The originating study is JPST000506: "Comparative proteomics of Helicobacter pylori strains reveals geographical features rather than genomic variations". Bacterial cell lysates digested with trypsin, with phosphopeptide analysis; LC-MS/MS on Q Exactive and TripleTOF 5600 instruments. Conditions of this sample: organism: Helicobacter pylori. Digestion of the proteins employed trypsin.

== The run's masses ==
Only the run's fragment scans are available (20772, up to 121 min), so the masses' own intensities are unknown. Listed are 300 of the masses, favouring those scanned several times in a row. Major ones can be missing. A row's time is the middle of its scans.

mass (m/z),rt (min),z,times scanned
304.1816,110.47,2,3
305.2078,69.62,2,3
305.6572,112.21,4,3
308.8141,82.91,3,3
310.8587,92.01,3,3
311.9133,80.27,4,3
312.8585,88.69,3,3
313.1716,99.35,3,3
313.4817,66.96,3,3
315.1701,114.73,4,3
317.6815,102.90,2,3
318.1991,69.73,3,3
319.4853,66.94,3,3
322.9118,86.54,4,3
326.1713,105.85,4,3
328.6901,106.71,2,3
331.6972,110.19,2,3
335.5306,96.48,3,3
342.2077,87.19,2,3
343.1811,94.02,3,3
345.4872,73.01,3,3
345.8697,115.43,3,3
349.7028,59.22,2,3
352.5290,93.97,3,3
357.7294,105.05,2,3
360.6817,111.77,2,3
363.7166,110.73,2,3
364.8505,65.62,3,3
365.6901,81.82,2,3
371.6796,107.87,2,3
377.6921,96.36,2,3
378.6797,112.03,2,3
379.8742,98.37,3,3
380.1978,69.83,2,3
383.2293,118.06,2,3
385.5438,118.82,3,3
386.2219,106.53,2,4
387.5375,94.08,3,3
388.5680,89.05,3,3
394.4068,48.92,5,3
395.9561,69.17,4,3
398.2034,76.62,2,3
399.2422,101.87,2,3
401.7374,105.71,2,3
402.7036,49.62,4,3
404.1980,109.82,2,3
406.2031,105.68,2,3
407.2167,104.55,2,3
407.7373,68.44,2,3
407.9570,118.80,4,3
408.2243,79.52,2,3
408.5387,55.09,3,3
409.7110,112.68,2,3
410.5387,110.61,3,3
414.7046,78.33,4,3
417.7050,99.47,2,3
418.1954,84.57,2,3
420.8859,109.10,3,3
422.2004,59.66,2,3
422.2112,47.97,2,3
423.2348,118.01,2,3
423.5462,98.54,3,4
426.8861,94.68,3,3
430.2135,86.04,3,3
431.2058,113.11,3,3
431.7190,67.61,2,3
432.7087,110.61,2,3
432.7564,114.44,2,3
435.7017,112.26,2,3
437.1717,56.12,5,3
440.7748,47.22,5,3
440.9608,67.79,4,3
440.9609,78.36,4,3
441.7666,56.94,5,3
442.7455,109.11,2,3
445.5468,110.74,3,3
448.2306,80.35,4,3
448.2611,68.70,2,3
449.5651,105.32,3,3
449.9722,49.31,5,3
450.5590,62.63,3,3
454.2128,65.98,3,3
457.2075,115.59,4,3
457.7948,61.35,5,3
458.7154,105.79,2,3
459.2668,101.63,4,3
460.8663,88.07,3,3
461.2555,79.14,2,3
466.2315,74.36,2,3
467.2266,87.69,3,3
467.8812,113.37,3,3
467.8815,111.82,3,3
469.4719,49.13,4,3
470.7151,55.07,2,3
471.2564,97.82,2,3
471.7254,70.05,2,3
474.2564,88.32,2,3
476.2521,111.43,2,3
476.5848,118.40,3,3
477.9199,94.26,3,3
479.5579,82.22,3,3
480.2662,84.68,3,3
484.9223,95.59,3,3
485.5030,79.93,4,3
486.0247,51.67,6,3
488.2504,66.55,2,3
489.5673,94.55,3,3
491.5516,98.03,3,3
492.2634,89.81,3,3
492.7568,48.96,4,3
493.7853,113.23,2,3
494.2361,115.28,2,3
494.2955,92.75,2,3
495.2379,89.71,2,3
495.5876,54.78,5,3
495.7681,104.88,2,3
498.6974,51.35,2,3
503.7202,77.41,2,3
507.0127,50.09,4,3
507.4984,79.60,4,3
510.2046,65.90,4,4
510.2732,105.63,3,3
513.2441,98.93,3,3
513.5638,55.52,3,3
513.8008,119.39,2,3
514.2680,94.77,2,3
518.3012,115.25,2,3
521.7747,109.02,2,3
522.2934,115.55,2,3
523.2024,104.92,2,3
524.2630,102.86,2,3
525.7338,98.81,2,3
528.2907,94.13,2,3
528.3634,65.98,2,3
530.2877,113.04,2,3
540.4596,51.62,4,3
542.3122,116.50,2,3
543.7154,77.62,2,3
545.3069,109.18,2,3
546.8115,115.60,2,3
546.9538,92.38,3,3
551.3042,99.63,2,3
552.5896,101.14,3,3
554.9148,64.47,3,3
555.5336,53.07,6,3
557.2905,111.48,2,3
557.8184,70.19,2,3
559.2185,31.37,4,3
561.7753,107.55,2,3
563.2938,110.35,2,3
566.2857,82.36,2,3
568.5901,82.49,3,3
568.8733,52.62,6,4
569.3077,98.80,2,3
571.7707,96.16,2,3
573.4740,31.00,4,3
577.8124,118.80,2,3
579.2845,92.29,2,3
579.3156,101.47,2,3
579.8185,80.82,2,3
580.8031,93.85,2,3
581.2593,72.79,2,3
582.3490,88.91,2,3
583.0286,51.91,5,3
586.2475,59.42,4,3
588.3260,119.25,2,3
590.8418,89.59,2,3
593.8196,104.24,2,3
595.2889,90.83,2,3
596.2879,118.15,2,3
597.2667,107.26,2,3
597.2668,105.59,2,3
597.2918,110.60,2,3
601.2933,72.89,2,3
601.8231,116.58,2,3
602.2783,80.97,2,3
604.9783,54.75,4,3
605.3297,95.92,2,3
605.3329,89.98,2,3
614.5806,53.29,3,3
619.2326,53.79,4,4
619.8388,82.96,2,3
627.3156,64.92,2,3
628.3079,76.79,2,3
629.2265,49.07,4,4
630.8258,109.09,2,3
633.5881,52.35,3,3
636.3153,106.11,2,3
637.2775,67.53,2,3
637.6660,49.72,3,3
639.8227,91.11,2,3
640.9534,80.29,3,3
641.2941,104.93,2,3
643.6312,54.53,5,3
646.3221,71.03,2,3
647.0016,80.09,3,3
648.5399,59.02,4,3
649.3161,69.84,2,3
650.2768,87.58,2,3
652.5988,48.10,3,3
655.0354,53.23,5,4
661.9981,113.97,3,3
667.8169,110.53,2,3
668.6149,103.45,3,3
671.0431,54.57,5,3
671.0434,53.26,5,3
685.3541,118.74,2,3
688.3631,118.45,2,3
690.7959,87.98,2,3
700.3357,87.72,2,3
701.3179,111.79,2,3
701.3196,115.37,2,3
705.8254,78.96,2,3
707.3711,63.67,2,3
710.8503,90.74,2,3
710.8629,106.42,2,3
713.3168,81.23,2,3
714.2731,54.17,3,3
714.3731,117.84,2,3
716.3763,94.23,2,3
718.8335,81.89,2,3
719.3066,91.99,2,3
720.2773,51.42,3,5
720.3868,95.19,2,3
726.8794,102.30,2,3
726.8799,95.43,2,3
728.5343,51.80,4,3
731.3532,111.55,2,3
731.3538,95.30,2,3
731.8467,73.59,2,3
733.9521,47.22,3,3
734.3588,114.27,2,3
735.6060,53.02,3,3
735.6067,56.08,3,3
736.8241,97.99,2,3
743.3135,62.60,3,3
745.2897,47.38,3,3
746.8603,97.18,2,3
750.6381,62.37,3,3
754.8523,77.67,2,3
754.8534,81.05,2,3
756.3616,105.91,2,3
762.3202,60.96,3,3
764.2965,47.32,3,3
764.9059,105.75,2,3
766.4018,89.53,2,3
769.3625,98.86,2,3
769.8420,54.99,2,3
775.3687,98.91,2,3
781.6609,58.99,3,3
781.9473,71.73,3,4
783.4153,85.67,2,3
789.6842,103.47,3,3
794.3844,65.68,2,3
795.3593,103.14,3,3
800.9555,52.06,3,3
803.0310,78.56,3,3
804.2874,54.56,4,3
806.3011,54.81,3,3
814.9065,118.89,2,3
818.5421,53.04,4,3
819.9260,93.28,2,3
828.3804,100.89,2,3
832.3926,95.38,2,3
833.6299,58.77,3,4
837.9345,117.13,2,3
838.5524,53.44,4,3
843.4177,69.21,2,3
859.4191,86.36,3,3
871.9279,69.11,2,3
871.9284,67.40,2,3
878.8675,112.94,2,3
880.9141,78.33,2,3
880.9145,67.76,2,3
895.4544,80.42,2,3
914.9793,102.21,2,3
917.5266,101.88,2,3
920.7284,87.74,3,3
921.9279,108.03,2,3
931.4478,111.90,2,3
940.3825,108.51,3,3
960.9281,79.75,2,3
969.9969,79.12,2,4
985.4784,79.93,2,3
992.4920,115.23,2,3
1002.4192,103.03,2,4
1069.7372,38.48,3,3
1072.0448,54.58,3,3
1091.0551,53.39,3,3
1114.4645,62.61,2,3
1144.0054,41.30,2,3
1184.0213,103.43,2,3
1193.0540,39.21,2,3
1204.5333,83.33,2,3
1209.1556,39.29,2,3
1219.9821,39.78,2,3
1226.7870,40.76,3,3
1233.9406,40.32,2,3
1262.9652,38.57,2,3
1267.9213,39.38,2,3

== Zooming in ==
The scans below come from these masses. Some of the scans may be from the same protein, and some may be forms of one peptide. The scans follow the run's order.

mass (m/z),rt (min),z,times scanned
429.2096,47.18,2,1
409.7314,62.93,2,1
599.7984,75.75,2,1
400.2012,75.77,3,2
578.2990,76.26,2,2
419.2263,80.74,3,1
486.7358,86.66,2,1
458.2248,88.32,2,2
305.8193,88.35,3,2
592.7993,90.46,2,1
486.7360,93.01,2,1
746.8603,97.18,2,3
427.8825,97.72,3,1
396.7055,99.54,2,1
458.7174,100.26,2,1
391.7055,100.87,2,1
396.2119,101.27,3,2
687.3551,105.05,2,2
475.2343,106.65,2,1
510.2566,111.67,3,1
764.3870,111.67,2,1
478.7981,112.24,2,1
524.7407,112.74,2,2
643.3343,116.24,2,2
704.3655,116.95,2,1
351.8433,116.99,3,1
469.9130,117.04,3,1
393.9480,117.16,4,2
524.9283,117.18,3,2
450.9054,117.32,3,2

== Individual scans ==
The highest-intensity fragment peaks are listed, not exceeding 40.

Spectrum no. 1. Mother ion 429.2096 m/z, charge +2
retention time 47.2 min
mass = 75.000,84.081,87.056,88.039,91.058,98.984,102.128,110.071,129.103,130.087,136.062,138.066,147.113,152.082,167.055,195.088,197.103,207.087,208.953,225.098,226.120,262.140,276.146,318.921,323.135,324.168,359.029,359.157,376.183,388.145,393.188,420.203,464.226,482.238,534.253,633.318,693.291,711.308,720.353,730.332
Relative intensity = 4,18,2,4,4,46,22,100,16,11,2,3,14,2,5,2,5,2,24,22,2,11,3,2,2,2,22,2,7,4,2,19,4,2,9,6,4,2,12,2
Matched peaks:
147.113  y1 +K
262.140  y2 +D
376.183  y3 +N
534.253  y5 +SA
633.318  y6 +V
720.353  y7 +S
225.098  b2 +HS
324.168  b3 +V
482.238  b5 +SA
711.308  b7 +ND
129.103  y1-H2O
130.087  y1-NH3
359.157  y3-NH3
207.087  b2-H2O
393.188  b4-H2O
464.226  b5-H2O
693.291  b7-H2O
197.103  a2
420.203  p-H2O++
388.145  int(SAND)
84.081  immonium K-NH3
87.056  immonium N
88.039  immonium D
110.071  immonium H
Likeliest peptide: HSVSANDK, confident, 99%

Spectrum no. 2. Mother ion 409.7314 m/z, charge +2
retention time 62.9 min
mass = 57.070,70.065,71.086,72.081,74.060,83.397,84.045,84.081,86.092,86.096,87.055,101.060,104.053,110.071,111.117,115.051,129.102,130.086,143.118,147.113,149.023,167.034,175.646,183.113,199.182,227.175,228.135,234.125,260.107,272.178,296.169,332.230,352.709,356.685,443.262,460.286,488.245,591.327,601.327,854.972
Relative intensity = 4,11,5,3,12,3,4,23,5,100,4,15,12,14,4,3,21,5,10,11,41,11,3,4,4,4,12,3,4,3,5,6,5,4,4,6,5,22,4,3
Matched peaks:
147.113  y1 +K
332.230  y3 +GK
460.286  y4 +Q
591.327  y5 +M
296.169  y5++
352.709  y6++ +L
115.051  b2 +GG
228.135  b3 +L
129.102  y1-H2O
130.086  y1-NH3
443.262  y4-NH3
87.055  a2
260.107  int(MQ)
84.045  immonium Q-NH3
84.081  immonium K-NH3
86.096  immonium L/I
104.053  immonium M
Likeliest peptide: GGLMQGKK, fairly confident, 85%

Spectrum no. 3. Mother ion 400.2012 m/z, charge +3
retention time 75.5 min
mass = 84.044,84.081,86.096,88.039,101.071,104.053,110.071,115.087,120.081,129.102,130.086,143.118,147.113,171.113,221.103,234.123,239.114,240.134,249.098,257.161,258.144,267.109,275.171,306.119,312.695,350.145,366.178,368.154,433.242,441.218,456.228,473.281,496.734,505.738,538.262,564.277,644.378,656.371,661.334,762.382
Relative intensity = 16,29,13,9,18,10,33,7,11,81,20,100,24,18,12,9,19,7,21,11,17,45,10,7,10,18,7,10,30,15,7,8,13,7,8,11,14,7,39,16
Matched peaks:
147.113  y1 +K
275.171  y2 +Q
433.242  y4 +SA
564.277  y5 +M
661.334  y6 +P
762.382  y7 +T
171.113  b2 +AV
538.262  b5 +EHT
129.102  y1-H2O
130.086  y1-NH3
257.161  y2-H2O
258.144  y2-NH3
441.218  y8-H2O++
505.738  y9-H2O++
143.118  a2
221.103  int(HT-H2O)
239.114  int(HT)
249.098  int(EH-H2O)
267.109  int(EH)
350.145  int(EHT-H2O)
366.178  int(VEH)
368.154  int(EHT)
84.044  immonium E-H2O
84.081  immonium K-NH3
101.071  immonium Q
104.053  immonium M
110.071  immonium H
Likeliest peptide: AVEHTPMSAQK, confident, 99%

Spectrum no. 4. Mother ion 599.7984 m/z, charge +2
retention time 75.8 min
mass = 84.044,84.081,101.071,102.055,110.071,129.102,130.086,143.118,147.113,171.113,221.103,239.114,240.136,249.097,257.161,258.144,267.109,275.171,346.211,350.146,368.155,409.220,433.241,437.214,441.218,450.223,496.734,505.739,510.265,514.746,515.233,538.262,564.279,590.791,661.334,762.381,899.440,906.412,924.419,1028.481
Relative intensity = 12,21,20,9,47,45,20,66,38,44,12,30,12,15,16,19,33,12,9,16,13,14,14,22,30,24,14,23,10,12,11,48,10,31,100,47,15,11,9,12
The same neutral mass as scan 3, at another charge and at about the same time. The peaks in common include scan 3's b2, b5, y1, y2, y4, y5, y6 and y7.
Matched peaks:
147.113  y1 +K
275.171  y2 +Q
346.211  y3 +A
433.241  y4 +S
564.279  y5 +M
661.334  y6 +P
762.381  y7 +T
899.440  y8 +H
450.223  y8++
1028.481  y9 +E
514.746  y9++
171.113  b2 +AV
437.214  b4 +EH
538.262  b5 +T
924.419  b9
129.102  y1-H2O
130.086  y1-NH3
257.161  y2-H2O
258.144  y2-NH3
441.218  y8-H2O++
505.739  y9-H2O++
906.412  b9-H2O
143.118  a2
409.220  a4
510.265  a5
590.791  p-H2O++
221.103  int(HT-H2O)
239.114  int(HT)
249.097  int(EH-H2O)
267.109  int(EH)
350.146  int(EHT-H2O)
368.155  int(EHT)
84.044  immonium E-H2O
84.081  immonium K-NH3
101.071  immonium Q
102.055  immonium E
110.071  immonium H
Likeliest peptide: AVEHTPMSAQK, confident, 99%

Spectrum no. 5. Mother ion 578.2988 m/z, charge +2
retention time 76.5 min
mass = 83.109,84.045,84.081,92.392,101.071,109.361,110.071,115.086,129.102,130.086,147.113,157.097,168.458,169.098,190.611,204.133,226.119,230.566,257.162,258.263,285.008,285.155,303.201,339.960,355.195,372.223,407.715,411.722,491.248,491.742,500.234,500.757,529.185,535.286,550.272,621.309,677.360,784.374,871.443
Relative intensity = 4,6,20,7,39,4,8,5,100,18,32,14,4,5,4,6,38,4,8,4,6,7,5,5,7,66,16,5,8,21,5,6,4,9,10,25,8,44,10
Matched peaks:
147.113  y1 +K
372.223  y3 +PQ
535.286  y4 +Y
677.360  y6 +AA
407.715  y7++ +H
871.443  y8 +G
157.097  b2 +GV
285.155  b3 +Q
550.272  b6 +GHA
621.309  b7 +A
784.374  b8 +Y
130.086  y1-NH3
355.195  y3-NH3
491.742  y9-NH3++
129.102  a2
257.162  a3
226.119  int(PQ)
84.045  immonium Q-NH3
84.081  immonium K-NH3
101.071  immonium Q
110.071  immonium H
Likeliest peptide: GVQGHAAYPQK, confident, 99%

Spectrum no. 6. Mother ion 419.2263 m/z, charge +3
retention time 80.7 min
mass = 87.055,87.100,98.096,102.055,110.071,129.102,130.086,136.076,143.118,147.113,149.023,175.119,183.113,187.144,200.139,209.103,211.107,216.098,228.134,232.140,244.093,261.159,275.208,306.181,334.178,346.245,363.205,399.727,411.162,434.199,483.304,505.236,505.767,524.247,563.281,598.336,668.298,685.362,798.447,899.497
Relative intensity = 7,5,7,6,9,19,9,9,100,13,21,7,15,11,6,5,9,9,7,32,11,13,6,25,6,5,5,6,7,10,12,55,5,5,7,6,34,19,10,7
Matched peaks:
147.113  y1 +K
275.208  y2 +K
346.245  y3 +A
483.304  y4 +H
598.336  y5 +D
685.362  y6 +S
798.447  y7 +L
399.727  y7++
899.497  y8 +T
228.134  b2 +LN
129.102  y1-H2O
130.086  y1-NH3
334.178  y6-H2O++
505.767  y9-H2O++
563.281  y10-NH3++
211.107  b2-NH3
200.139  a2
411.162  int(SDHA)
87.055  immonium N
102.055  immonium E
110.071  immonium H
Likeliest peptide: LNETLSDHAKK, confident, 99%

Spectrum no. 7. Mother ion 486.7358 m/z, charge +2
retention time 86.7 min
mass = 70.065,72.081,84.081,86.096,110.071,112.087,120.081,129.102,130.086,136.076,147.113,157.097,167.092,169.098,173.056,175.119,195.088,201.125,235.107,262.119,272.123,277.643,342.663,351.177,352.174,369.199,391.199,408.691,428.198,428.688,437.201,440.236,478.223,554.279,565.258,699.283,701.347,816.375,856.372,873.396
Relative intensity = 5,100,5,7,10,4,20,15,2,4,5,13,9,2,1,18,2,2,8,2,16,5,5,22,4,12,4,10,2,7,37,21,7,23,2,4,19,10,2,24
Matched peaks:
175.119  y1 +R
369.199  y2 +H[+57.0215]
440.236  y3 +A
554.279  y4 +N
277.643  y4++
701.347  y5 +F
351.177  y5++
816.375  y6 +D
408.691  y6++
873.396  y7 +G
437.201  y7++
157.097  b2 +VG
272.123  b3 +D
352.174  y2-NH3
342.663  y5-NH3++
856.372  y7-NH3
428.198  y7-H2O++
428.688  y7-NH3++
129.102  a2
478.223  p-NH3++
173.056  int(GD)
262.119  int(FN)
72.081  immonium V
110.071  immonium H
112.087  immonium R-NH3
120.081  immonium F
Likeliest peptide: VGDFNAH[+57.0215]R, fairly confident, 90%

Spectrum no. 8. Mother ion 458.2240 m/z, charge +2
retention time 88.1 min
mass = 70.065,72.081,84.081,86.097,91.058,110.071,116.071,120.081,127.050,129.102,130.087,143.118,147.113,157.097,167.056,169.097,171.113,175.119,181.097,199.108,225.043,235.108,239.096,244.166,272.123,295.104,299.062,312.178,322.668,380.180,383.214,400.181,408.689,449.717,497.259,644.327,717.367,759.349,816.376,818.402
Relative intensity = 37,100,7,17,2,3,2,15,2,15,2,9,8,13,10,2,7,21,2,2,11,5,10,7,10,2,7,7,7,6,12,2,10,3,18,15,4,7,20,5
Relative to scan 7, the neutral mass is about 57.02 Da lighter. Shared peaks include that scan's b2, b3 and y1. Shifted by that mass, divided by the ion's charge: scan 7's y2 to 312.178, y3 to 383.214, y4 to 497.259, y5 to 644.327, y5++ to 322.668.
Matched peaks:
175.119  y1 +R
312.178  y2 +H
383.214  y3 +A
497.259  y4 +N
644.327  y5 +F
322.668  y5++
759.349  y6 +D
380.180  y6++
816.376  y7 +G
408.689  y7++
157.097  b2 +VG
272.123  b3 +D
400.181  y7-NH3++
129.102  a2
449.717  p-NH3++
72.081  immonium V
110.071  immonium H
120.081  immonium F
Likeliest peptide: VGDFNAHR, confident, 99%

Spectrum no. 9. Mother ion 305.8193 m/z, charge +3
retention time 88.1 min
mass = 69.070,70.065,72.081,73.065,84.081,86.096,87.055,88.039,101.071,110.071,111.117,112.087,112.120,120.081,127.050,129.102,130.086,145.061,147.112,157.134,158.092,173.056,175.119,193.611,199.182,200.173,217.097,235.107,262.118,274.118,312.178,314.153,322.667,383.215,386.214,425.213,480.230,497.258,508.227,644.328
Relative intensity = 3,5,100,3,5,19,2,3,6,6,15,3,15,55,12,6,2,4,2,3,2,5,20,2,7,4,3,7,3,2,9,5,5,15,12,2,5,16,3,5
Same neutral mass as scan 8, in a different charge state and at about the same time. Recurring here: scan 8's y1, y2, y3, y4, y5 and y5++.
Matched peaks:
175.119  y1 +R
312.178  y2 +H
383.215  y3 +A
497.258  y4 +N
644.328  y5 +F
322.667  y5++
158.092  y1-NH3
480.230  y4-NH3
314.153  y5-NH3++
129.102  a2
145.061  int(GD-CO)
173.056  int(GD)
262.118  int(FN)
72.081  immonium V
87.055  immonium N
88.039  immonium D
110.071  immonium H
112.087  immonium R-NH3
120.081  immonium F
Likeliest peptide: VGDFNAHR, confident, 99%

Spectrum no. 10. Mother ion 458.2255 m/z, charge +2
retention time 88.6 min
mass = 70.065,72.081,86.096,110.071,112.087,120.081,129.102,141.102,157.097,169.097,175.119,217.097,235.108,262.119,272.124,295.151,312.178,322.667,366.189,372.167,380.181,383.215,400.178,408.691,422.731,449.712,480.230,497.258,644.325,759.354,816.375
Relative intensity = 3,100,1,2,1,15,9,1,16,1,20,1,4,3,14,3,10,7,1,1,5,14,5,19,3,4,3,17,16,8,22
Same neutral mass as scan 9, at another charge and at about the same time. Shared peaks include that scan's y1, y2, y3, y4, y5 and y5++.
Matched peaks:
175.119  y1 +R
312.178  y2 +H
383.215  y3 +A
497.258  y4 +N
644.325  y5 +F
322.667  y5++
759.354  y6 +D
380.181  y6++
816.375  y7 +G
408.691  y7++
157.097  b2 +VG
272.124  b3 +D
295.151  y2-NH3
366.189  y3-NH3
480.230  y4-NH3
400.178  y7-NH3++
129.102  a2
449.712  p-NH3++
262.119  int(FN)
72.081  immonium V
110.071  immonium H
112.087  immonium R-NH3
120.081  immonium F
Likeliest peptide: VGDFNAHR, confident, 99%

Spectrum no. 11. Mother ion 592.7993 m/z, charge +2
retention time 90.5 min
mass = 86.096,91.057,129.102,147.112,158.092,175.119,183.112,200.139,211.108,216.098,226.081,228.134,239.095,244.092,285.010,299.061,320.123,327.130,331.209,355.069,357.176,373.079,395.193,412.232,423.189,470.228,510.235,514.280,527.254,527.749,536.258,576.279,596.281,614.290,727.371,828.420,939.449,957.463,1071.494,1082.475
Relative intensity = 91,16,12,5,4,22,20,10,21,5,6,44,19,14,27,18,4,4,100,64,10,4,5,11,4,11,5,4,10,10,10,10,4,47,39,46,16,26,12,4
Against scan 6, this peptide measures about 71.07 Da lighter. The peaks in common include scan 6's b2 and y1. Moved by the same mass: that scan's y4 to 412.232 (y3 here), y5 to 527.254 (y4 here), y6 to 614.290 (y5 here), y7 to 727.371 (y6 here), y8 to 828.420 (y7 here).
Matched peaks:
147.112  y1 +K
412.232  y3 +H[+57.0215]A
527.254  y4 +D
614.290  y5 +S
727.371  y6 +L
828.420  y7 +T
957.463  y8 +E
1071.494  y9 +N
536.258  y9++
228.134  b2 +LN
357.176  b3 +E
129.102  y1-H2O
510.235  y4-NH3
596.281  y5-H2O
939.449  y8-H2O
470.228  y8-H2O++
527.749  y9-NH3++
211.108  b2-NH3
200.139  a2
216.098  int(NE-CO)
226.081  int(NE-H2O)
244.092  int(NE)
86.096  immonium L/I
Likeliest peptide: LNETLSDH[+57.0215]AK, leaning, 75%

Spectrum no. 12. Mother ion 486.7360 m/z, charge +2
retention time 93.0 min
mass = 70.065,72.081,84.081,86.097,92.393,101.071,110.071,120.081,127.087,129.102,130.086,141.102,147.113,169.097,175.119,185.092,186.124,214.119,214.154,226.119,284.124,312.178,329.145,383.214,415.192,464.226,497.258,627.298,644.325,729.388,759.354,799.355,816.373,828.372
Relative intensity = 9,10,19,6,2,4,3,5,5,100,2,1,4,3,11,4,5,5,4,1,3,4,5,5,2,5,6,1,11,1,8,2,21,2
Compared with scan 10, the neutral mass is about 57.02 Da heavier. The peaks in common include that scan's y1, y2, y3, y4, y5, y6 and y7. Moved by the same mass: scan 10's b2 to 214.119, b3 to 329.145.
Matched peaks:
175.119  y1 +R
312.178  y2 +H
383.214  y3 +A
497.258  y4 +N
644.325  y5 +F
759.354  y6 +D
816.373  y7 +G
214.119  b2 +[+57.0215]-VG
329.145  b3 +D
627.298  y5-NH3
799.355  y7-NH3
129.102  a1
186.124  a2
72.081  immonium V
110.071  immonium H
120.081  immonium F
Likeliest peptide: [+57.0215]-VGDFNAHR, fairly confident, 85%

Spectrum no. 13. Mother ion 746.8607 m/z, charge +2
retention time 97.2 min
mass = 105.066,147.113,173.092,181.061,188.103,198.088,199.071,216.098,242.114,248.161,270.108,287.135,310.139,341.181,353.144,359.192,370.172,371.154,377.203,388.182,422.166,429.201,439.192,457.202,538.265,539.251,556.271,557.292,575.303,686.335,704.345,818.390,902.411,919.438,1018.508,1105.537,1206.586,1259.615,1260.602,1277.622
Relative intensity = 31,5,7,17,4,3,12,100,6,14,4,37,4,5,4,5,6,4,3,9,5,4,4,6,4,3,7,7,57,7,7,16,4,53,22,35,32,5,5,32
Matched peaks:
147.113  y1 +K
248.161  y2 +T
377.203  y3 +E
575.303  y5 +PT
704.345  y6 +E
818.390  y7 +N
919.438  y8 +T
1018.508  y9 +V
1105.537  y10 +S
1206.586  y11 +T
1277.622  y12 +A
216.098  b2 +SQ
287.135  b3 +A
388.182  b4 +T
359.192  y3-H2O
557.292  y5-H2O
686.335  y6-H2O
902.411  y8-NH3
1259.615  y12-H2O
1260.602  y12-NH3
198.088  b2-H2O
199.071  b2-NH3
270.108  b3-NH3
370.172  b4-H2O
371.154  b4-NH3
457.202  b5-H2O
556.271  b6-H2O
188.103  a2
173.092  int(AT)
429.201  int(PTET)
Likeliest peptide: SQATSVTNEPTETK, confident, 99%

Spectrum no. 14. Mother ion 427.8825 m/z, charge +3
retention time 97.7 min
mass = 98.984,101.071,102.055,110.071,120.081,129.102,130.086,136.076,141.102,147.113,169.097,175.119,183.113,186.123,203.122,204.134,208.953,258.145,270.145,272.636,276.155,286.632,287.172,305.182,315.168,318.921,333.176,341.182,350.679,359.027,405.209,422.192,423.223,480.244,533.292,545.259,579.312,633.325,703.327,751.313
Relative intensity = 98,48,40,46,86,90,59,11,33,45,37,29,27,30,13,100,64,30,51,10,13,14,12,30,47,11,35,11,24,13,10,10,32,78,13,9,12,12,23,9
Matched peaks:
147.113  y1 +K
276.155  y2 +E
423.223  y3 +F
287.172  b2 +TK[+57.0215]
545.259  b4 +EE
129.102  y1-H2O
130.086  y1-NH3
258.145  y2-H2O
405.209  y3-H2O
633.325  y5-NH3
270.145  b2-NH3
315.168  int(SQV)
101.071  immonium Q
102.055  immonium E
120.081  immonium F
Likeliest peptide: TK[+57.0215]EESQVFEK, doubtful, 10%; or TKEESQVFE[+57.0215]K, doubtful, 10%; or [+57.0215]-TKEESQVFEK, doubtful, 10%
The peaks do not settle the modification site.

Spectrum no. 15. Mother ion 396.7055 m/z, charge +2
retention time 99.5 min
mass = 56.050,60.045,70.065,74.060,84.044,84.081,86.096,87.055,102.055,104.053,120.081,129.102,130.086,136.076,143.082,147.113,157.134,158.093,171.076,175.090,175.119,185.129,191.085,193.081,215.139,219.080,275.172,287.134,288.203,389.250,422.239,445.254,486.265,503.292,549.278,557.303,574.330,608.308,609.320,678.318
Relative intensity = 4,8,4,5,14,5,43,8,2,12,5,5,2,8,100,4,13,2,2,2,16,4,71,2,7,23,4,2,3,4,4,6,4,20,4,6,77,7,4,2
Matched peaks:
175.119  y1 +R
288.203  y2 +L
389.250  y3 +T
503.292  y4 +N
574.330  y5 +A
219.080  b2 +SM
158.093  y1-NH3
486.265  y4-NH3
557.303  y5-NH3
60.045  a1
191.085  a2
215.139  int(TL)
287.134  int(ANT)
74.060  immonium T
86.096  immonium L/I
87.055  immonium N
104.053  immonium M
Likeliest peptide: SMANTLR, confident, 99%

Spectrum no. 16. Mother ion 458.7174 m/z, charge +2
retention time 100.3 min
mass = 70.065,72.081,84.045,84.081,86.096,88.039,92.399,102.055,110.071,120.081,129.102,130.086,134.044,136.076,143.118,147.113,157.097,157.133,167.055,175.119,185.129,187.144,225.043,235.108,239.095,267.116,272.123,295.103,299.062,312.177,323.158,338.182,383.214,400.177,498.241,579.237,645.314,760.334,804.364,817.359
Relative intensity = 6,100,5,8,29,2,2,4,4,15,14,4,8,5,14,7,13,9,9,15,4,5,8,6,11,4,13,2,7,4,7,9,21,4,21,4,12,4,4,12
Compared with scan 10, this peptide measures about 0.98 Da heavier. The peaks in common include scan 10's b2, b3, y1, y2 and y3. Moved by the same mass, divided by the ion's charge: that scan's y4 to 498.241, y5 to 645.314, y5++ to 323.158, y6 to 760.334, y7 to 817.359.
Matched peaks:
175.119  y1 +R
312.177  y2 +H
383.214  y3 +A
498.241  y4 +N[+0.9840]
645.314  y5 +F
323.158  y5++
760.334  y6 +D
817.359  y7 +G
157.097  b2 +VG
272.123  b3 +D
400.177  y7-H2O++
129.102  a2
72.081  immonium V
88.039  immonium D
110.071  immonium H
120.081  immonium F
Likeliest peptide: VGDFN[+0.9840]AHR, confident, 99%

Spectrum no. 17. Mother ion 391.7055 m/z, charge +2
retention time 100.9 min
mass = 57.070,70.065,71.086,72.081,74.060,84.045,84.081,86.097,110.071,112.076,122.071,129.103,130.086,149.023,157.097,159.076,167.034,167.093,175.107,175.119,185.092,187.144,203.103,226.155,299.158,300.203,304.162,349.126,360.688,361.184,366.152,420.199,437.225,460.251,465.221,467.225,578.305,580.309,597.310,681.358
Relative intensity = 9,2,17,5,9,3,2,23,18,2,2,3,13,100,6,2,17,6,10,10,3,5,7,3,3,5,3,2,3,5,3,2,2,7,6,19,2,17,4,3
Matched peaks:
580.309  y5
681.358  y6 +T
203.103  b2 +TT
129.103  y1-H2O
130.086  y1-NH3
185.092  b2-H2O
74.060  a1
175.107  a2
84.081  immonium K-NH3
Likeliest peptide: TTAFNTK, tentative, 45%

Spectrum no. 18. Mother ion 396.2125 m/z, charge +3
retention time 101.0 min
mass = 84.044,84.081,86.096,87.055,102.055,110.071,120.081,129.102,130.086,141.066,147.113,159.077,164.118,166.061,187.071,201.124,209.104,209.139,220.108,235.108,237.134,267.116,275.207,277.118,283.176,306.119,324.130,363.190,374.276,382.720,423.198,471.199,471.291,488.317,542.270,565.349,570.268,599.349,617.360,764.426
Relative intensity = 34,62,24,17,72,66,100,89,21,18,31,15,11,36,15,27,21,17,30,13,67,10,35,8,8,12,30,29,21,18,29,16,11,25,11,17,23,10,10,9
Matched peaks:
147.113  y1 +K
275.207  y2 +K
374.276  y3 +V
488.317  y4 +N
617.360  y5 +E
764.426  y6 +F
382.720  y6++
363.190  y9+++ +HAD
237.134  b2 +VH
423.198  b4 +AD
570.268  b5 +F
129.102  y1-H2O
130.086  y1-NH3
471.291  y4-NH3
599.349  y5-H2O
209.139  a2
542.270  a5
159.077  int(AD-CO)
187.071  int(AD)
209.104  int(HA)
277.118  int(FE)
324.130  int(HAD)
471.199  int(HADF)
84.044  immonium E-H2O
84.081  immonium K-NH3
87.055  immonium N
102.055  immonium E
110.071  immonium H
120.081  immonium F
Likeliest peptide: VHADFENVKK, confident, 99%

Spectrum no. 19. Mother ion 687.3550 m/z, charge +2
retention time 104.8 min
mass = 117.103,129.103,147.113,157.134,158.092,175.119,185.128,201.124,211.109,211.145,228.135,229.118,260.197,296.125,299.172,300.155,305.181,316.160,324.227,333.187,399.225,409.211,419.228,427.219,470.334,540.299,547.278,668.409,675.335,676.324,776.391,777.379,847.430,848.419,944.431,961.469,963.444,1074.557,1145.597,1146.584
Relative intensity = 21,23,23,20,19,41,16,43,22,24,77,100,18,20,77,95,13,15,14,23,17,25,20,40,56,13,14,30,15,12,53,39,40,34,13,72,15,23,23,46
Matched peaks:
147.113  y1 +K
305.181  y3 +SA
419.228  y4 +N
547.278  y5 +Q
675.335  y6 +Q
776.391  y7 +T
847.430  y8 +A
961.469  y9 +N
1074.557  y10 +L
1145.597  y11 +A
229.118  b2 +VQ[+0.9840]
300.155  b3 +A
129.103  y1-H2O
944.431  y9-NH3
211.109  b2-H2O
201.124  a2
157.134  int(AL-CO)
185.128  int(AL)
228.135  int(LN)
299.172  int(ALN)
Likeliest peptide: VQ[+0.9840]ALNATQQNSAK, leaning, 80%

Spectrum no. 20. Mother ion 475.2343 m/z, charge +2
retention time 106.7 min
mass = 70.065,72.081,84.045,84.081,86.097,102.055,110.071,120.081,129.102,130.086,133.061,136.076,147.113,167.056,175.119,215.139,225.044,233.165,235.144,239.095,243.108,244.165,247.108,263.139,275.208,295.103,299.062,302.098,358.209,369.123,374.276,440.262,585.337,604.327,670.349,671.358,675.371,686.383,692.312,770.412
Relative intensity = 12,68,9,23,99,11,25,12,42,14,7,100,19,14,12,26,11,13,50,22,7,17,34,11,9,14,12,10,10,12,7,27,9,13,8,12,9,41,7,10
Matched peaks:
147.113  y1 +K
275.208  y2 +K
374.276  y3 +V
604.327  y5 +DD
675.371  y6 +A
129.102  y1-H2O
130.086  y1-NH3
84.045  a1
247.108  a2
302.098  int(ADD)
72.081  immonium V
84.081  immonium K-NH3
136.076  immonium Y
Likeliest peptide: [-17.0265]-QYADDVKK, confident, 99%

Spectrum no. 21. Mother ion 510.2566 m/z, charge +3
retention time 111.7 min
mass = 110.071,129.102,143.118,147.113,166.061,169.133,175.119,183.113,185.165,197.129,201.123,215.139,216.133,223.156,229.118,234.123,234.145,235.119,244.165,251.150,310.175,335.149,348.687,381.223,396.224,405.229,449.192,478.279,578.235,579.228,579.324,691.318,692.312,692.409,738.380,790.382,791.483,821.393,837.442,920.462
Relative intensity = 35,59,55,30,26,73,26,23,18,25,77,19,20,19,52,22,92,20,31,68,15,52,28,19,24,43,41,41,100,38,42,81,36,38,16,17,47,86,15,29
Matched peaks:
175.119  y1 +R
335.149  y2 +C[+57.0215]
449.192  y3 +N
578.235  y4 +E
691.318  y5 +L
790.382  y6 +V
251.150  b2 +LH
738.380  b6
837.442  b7 +V
223.156  a2
110.071  immonium H
Likeliest peptide: LHTKEEVLENC[+57.0215]R as its M+1 isotope, confident, 99%

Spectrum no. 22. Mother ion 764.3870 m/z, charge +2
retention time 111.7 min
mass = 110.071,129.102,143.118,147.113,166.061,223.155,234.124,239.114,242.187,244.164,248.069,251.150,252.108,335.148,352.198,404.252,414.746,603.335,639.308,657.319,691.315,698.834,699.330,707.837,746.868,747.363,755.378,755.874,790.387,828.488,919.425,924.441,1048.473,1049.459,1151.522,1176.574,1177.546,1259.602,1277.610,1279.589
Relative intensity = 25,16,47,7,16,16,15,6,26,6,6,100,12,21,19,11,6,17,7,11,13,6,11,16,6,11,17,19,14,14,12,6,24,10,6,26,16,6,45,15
Matched peaks:
335.148  y2 +C[+57.0215]R
691.315  y5 +LEN
790.387  y6 +V
919.425  y7 +E
1048.473  y8 +E
1176.574  y9 +K
1277.610  y10 +T
639.308  y10++
707.837  y11++ +H
251.150  b2 +LH
352.198  b3 +T
1259.602  y10-H2O
698.834  y11-H2O++
699.330  y11-NH3++
223.155  a2
755.378  p-H2O++
755.874  p-NH3++
239.114  int(HT)
110.071  immonium H
Likeliest peptide: LHTKEEVLENC[+57.0215]R, fairly confident, 90%

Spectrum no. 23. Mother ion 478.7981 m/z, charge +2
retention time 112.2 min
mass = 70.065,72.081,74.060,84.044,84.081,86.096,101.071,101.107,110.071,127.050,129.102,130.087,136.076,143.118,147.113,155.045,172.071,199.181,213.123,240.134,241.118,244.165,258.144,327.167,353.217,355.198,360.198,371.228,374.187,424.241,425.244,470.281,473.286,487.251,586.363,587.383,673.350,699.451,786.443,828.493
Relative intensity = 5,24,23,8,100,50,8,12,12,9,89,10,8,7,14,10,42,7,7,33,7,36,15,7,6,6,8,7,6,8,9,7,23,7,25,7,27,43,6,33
Matched peaks:
360.198  y3 +QGR
473.286  y4 +L
586.363  y5 +I
699.451  y6 +I
828.493  y7 +E
258.144  b2 +KE
371.228  b3 +I
240.134  b2-H2O
241.118  b2-NH3
353.217  b3-H2O
101.107  a1
470.281  p-NH3++
84.044  immonium E-H2O
84.081  immonium K-NH3
86.096  immonium L/I
101.071  immonium Q
Likeliest peptide: KEIILQGR, confident, 99%

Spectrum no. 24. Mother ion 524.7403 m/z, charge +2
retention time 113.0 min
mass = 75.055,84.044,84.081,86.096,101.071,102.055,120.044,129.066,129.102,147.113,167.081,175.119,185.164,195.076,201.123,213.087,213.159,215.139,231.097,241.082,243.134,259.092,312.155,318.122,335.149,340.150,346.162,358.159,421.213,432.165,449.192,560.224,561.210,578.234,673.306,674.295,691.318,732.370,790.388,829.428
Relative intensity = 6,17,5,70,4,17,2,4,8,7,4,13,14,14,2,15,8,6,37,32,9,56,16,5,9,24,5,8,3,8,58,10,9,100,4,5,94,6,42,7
Against scan 22, the neutral mass is about 479.29 Da lighter. Recurring here: scan 22's y2, y5 and y6.
Matched peaks:
175.119  y1 +R
335.149  y2 +C[+57.0215]
449.192  y3 +N
578.234  y4 +E
691.318  y5 +L
346.162  y5++
790.388  y6 +V
259.092  b2 +EE
358.159  b3 +V
318.122  y2-NH3
432.165  y3-NH3
560.224  y4-H2O
561.210  y4-NH3
673.306  y5-H2O
674.295  y5-NH3
241.082  b2-H2O
340.150  b3-H2O
102.055  a1
231.097  a2
185.164  int(VL-CO)
213.159  int(VL)
215.139  int(LE-CO)
243.134  int(LE)
84.044  immonium E-H2O
86.096  immonium L/I
Likeliest peptide: EEVLENC[+57.0215]R, confident, 99%

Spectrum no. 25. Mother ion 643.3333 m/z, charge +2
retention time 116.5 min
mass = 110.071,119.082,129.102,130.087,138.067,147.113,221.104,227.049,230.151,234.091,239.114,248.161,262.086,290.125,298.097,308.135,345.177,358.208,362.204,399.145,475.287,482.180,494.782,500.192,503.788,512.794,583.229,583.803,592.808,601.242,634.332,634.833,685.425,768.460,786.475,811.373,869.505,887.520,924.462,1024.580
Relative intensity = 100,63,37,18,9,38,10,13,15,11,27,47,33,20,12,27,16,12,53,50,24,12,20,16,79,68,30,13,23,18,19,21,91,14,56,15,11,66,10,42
Matched peaks:
147.113  y1 +K
248.161  y2 +T
362.204  y3 +N
475.287  y4 +L
685.425  y6 +PL
786.475  y7 +T
887.520  y8 +T
1024.580  y9 +H
512.794  y9++
592.808  y10++ +C[+57.0215]
262.086  b2 +TC[+57.0215]
399.145  b3 +H
500.192  b4 +T
601.242  b5 +T
811.373  b7 +PL
924.462  b8 +L
129.102  y1-H2O
130.087  y1-NH3
230.151  y2-H2O
345.177  y3-NH3
768.460  y7-H2O
869.505  y8-H2O
503.788  y9-H2O++
583.803  y10-H2O++
482.180  b4-H2O
583.229  b5-H2O
234.091  a2
634.332  p-H2O++
221.104  int(HT-H2O)
239.114  int(HT)
298.097  int(C[+57.0215]H)
110.071  immonium H
634.833  p-H2O++ iso1
Likeliest peptide: TC[+57.0215]HTTPLLNTK, confident, 99%

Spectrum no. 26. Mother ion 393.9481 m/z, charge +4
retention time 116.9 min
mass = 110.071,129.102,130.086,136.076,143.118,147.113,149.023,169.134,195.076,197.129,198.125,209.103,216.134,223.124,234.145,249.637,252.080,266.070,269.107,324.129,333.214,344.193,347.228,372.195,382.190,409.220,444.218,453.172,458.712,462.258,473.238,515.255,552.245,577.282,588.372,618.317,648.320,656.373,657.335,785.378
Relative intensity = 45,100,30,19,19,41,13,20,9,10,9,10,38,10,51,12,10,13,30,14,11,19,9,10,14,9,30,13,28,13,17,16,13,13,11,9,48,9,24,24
Matched peaks:
147.113  y1 +K
234.145  y2 +S
333.214  y3 +V
462.258  y4 +E
577.282  y5 +D
648.320  y6 +A
785.378  y7 +H
458.712  y8++ +M
515.255  y9++ +L
216.134  b2 +SK
344.193  b3 +Q
473.238  b4 +E
129.102  y1-H2O
130.086  y1-NH3
198.125  b2-H2O
209.103  int(HA)
269.107  int(MH)
324.129  int(HAD)
382.190  int(LMH)
453.172  int(HADE)
110.071  immonium H
Likeliest peptide: SKQEALMHADEVSK, confident, 99%

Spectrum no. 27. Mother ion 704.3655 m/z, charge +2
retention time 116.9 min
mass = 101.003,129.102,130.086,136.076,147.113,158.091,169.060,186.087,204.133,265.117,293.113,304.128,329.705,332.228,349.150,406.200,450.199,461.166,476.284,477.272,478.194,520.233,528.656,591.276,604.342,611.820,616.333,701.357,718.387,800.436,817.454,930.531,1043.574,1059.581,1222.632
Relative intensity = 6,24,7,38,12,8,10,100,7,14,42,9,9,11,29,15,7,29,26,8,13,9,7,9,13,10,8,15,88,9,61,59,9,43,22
Matched peaks:
147.113  y1 +K
332.228  y2 +K[+57.0215]
476.284  y4 +GS
604.342  y5 +Q
718.387  y6 +N
817.454  y7 +V
930.531  y8 +L
1059.581  y9 +E
1222.632  y10 +Y
611.820  y10++
186.087  b2 +AN
349.150  b3 +Y
478.194  b4 +E
591.276  b5 +L
129.102  y1-H2O
130.086  y1-NH3
701.357  y6-NH3
800.436  y7-NH3
169.060  b2-NH3
461.166  b4-NH3
158.091  a2
450.199  a4
265.117  int(YE-CO)
293.113  int(YE)
406.200  int(YEL)
136.076  immonium Y
Likeliest peptide: ANYELVNQGSK[+57.0215]K, leaning, 75%

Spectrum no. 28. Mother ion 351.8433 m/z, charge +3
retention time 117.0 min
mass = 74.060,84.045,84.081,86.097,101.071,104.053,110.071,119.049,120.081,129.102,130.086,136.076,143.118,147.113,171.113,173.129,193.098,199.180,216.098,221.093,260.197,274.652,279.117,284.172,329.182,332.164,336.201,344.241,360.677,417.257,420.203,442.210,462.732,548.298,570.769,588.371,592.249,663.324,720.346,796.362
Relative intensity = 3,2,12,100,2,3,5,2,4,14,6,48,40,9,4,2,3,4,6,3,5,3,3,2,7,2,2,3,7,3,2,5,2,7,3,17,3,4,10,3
Matched peaks:
147.113  y1 +K
74.060  y1++
417.257  y3 +NR
548.298  y4 +M
274.652  y4++
663.324  y5 +D
332.164  y5++
720.346  y6 +G
360.677  y6++
442.210  y7++ +Y
171.113  b2 +GL
129.102  y1-H2O
130.086  y1-NH3
143.118  a2
193.098  int(YG-CO)
221.093  int(YG)
84.081  immonium K-NH3
86.097  immonium L/I
104.053  immonium M
136.076  immonium Y
Likeliest peptide: GLYGDMNRK, confident, 99%

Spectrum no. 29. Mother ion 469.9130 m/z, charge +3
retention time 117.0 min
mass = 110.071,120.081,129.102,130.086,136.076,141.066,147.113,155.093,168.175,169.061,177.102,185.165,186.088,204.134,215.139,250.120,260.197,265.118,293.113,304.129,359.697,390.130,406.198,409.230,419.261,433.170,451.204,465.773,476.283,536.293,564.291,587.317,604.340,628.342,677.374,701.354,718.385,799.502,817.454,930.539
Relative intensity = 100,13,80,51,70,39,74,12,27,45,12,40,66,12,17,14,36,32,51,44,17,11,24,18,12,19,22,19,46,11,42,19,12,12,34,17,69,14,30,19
Matched peaks:
147.113  y1 +K
419.261  y3 +SK[+57.0215]
476.283  y4 +G
604.340  y5 +Q
718.385  y6 +N
359.697  y6++
817.454  y7 +V
409.230  y7++
930.539  y8 +L
465.773  y8++
186.088  b2 +AN
129.102  y1-H2O
130.086  y1-NH3
587.317  y5-NH3
701.354  y6-NH3
169.061  b2-NH3
265.118  int(YE-CO)
293.113  int(YE)
406.198  int(YEL)
136.076  immonium Y
Likeliest peptide: ANYELVNQGSK[+57.0215]K, leaning, 75%

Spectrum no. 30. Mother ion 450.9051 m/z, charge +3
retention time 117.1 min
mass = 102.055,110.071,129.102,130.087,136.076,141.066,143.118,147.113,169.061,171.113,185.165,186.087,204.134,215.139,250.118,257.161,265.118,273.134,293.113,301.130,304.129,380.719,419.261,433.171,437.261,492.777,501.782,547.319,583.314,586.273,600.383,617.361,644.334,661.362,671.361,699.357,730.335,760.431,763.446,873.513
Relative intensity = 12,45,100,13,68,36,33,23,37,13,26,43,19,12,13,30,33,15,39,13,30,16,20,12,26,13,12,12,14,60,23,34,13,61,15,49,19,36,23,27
Matched peaks:
147.113  y1 +K
419.261  y4 +GSK
547.319  y5 +Q
661.362  y6 +N
760.431  y7 +V
380.719  y7++
873.513  y8 +L
437.261  y8++
501.782  y9++ +E
583.314  y10++ +Y
186.087  b2 +AN
129.102  y1-H2O
130.087  y1-NH3
644.334  y6-NH3
492.777  y9-H2O++
169.061  b2-NH3
102.055  immonium E
136.076  immonium Y
Likeliest peptide: ANYELVNQGSKK, confident, 99%

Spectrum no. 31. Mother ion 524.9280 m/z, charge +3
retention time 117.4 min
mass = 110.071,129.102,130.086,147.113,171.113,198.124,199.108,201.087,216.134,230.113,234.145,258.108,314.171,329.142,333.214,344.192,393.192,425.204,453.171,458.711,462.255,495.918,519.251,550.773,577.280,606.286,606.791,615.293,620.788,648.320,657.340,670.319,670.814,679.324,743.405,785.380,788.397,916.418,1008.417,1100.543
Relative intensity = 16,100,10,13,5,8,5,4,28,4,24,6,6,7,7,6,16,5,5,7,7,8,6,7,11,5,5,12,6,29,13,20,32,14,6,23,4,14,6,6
Same neutral mass as scan 26, at another charge. The peaks in common include that scan's y1, y2, y3, y4, y5, y6, y7 and y8++.
Matched peaks:
147.113  y1 +K
234.145  y2 +S
333.214  y3 +V
462.255  y4 +E
577.280  y5 +D
648.320  y6 +A
785.380  y7 +H
393.192  y7++
916.418  y8 +M
458.711  y8++
1100.543  y10 +AL
550.773  y10++
615.293  y11++ +E
679.324  y12++ +Q
495.918  y13+++ +K
216.134  b2 +SK
344.192  b3 +Q
788.397  b7
620.788  b11++
670.319  b12++ +V
129.102  y1-H2O
130.086  y1-NH3
606.286  y11-H2O++
670.814  y12-NH3++
198.124  b2-H2O
199.108  b2-NH3
519.251  p-NH3+++
201.087  int(EA)
230.113  int(QE-CO)
258.108  int(QE)
314.171  int(EAL)
453.171  int(HADE)
110.071  immonium H
606.791  y11-H2O++ iso1
Likeliest peptide: SKQEALMHADEVSK, confident, 99%

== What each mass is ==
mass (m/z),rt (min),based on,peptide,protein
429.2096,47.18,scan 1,HSVSANDK,dsbK
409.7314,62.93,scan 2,GGLMQGKK,NAD(P)H-dependent oxidoreductase (A0A5M8VN75)
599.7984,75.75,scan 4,AVEHTPMSAQK,SPOR domain-containing protein (A0A7K1NY59)
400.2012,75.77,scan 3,AVEHTPMSAQK,SPOR domain-containing protein (A0A7K1NY59)
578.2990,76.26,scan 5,GVQGHAAYPQK,a variant or close relative of dapE
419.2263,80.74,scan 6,LNETLSDHAKK,NAD(P)H-dependent oxidoreductase (A0A5M8VN75)
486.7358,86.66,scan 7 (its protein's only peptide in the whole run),VGDFNAH[+57.0215]R,rplQ (rests on one peptide)
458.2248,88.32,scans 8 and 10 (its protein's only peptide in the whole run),VGDFNAHR,rplQ (rests on one peptide)
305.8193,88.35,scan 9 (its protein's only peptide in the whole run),VGDFNAHR,rplQ (rests on one peptide)
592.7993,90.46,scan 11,LNETLSDH[+57.0215]AK (uncertain),"NAD(P)H-dependent oxidoreductase (A0A5M8VN75), if the peptide is right"
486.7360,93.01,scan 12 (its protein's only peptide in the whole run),[+57.0215]-VGDFNAHR,rplQ (rests on one peptide)
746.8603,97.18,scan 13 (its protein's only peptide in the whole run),SQATSVTNEPTETK,cag1 (rests on one peptide)
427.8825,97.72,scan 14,TK[+57.0215]EESQVFEK (only a guess),"a variant or close relative of ppsA, if the peptide is right"
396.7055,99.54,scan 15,SMANTLR,tkt
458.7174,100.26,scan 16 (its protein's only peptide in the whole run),VGDFN[+0.9840]AHR,rplQ (rests on one peptide)
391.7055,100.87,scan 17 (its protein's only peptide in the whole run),TTAFNTK (only a guess),"ABC transporter ATPase (A0A1A9HDG0), if the peptide is right (rests on one peptide)"
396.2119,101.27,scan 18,VHADFENVKK,grpE
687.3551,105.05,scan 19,VQ[+0.9840]ALNATQQNSAK (uncertain),"dsbK, if the peptide is right"
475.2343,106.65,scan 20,[-17.0265]-QYADDVKK,panB
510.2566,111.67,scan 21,LHTKEEVLENC[+57.0215]R as its M+1 isotope,a variant or close relative of amiE
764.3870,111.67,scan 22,LHTKEEVLENC[+57.0215]R,a variant or close relative of amiE
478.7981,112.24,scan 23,KEIILQGR,ppsA
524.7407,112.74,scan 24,EEVLENC[+57.0215]R,a variant or close relative of amiE
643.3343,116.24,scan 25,TC[+57.0215]HTTPLLNTK,dapE
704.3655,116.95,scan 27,ANYELVNQGSK[+57.0215]K (uncertain),"DUF4006 family protein (A0AB73HK52), if the peptide is right"
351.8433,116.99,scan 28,GLYGDMNRK,Purine-nucleoside phosphorylase (A0ABD7CBY2)
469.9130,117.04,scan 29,ANYELVNQGSK[+57.0215]K (uncertain),"DUF4006 family protein (A0AB73HK52), if the peptide is right"
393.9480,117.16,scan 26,SKQEALMHADEVSK,SPOR domain-containing protein (A0A7K1NY59)
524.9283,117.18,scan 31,SKQEALMHADEVSK,SPOR domain-containing protein (A0A7K1NY59)
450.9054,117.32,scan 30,ANYELVNQGSKK,DUF4006 family protein (A0AB73HK52)

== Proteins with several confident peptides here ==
- Scans 2 and 6: 2 peptides of NAD(P)H-dependent oxidoreductase (F7218_07480, A0A5M8VN75). These scans cover residues 20-30 and 111-118 of its 194 residues. Scan 11 may belong here too.
- Scans 3, 4, 26 and 31: 2 peptides of SPOR domain-containing protein (F7218_00255, A0A7K1NY59). These scans cover residues 133-143 and 245-258 of its 269 residues.
- Scans 5 and 25: 2 peptides of Succinyl-diaminopimelate desuccinylase (dapE, O25002) or of its close relatives.
- Scans 21, 22 and 24: 2 peptides of Aliphatic amidase (amiE, O25067) or of its close relatives.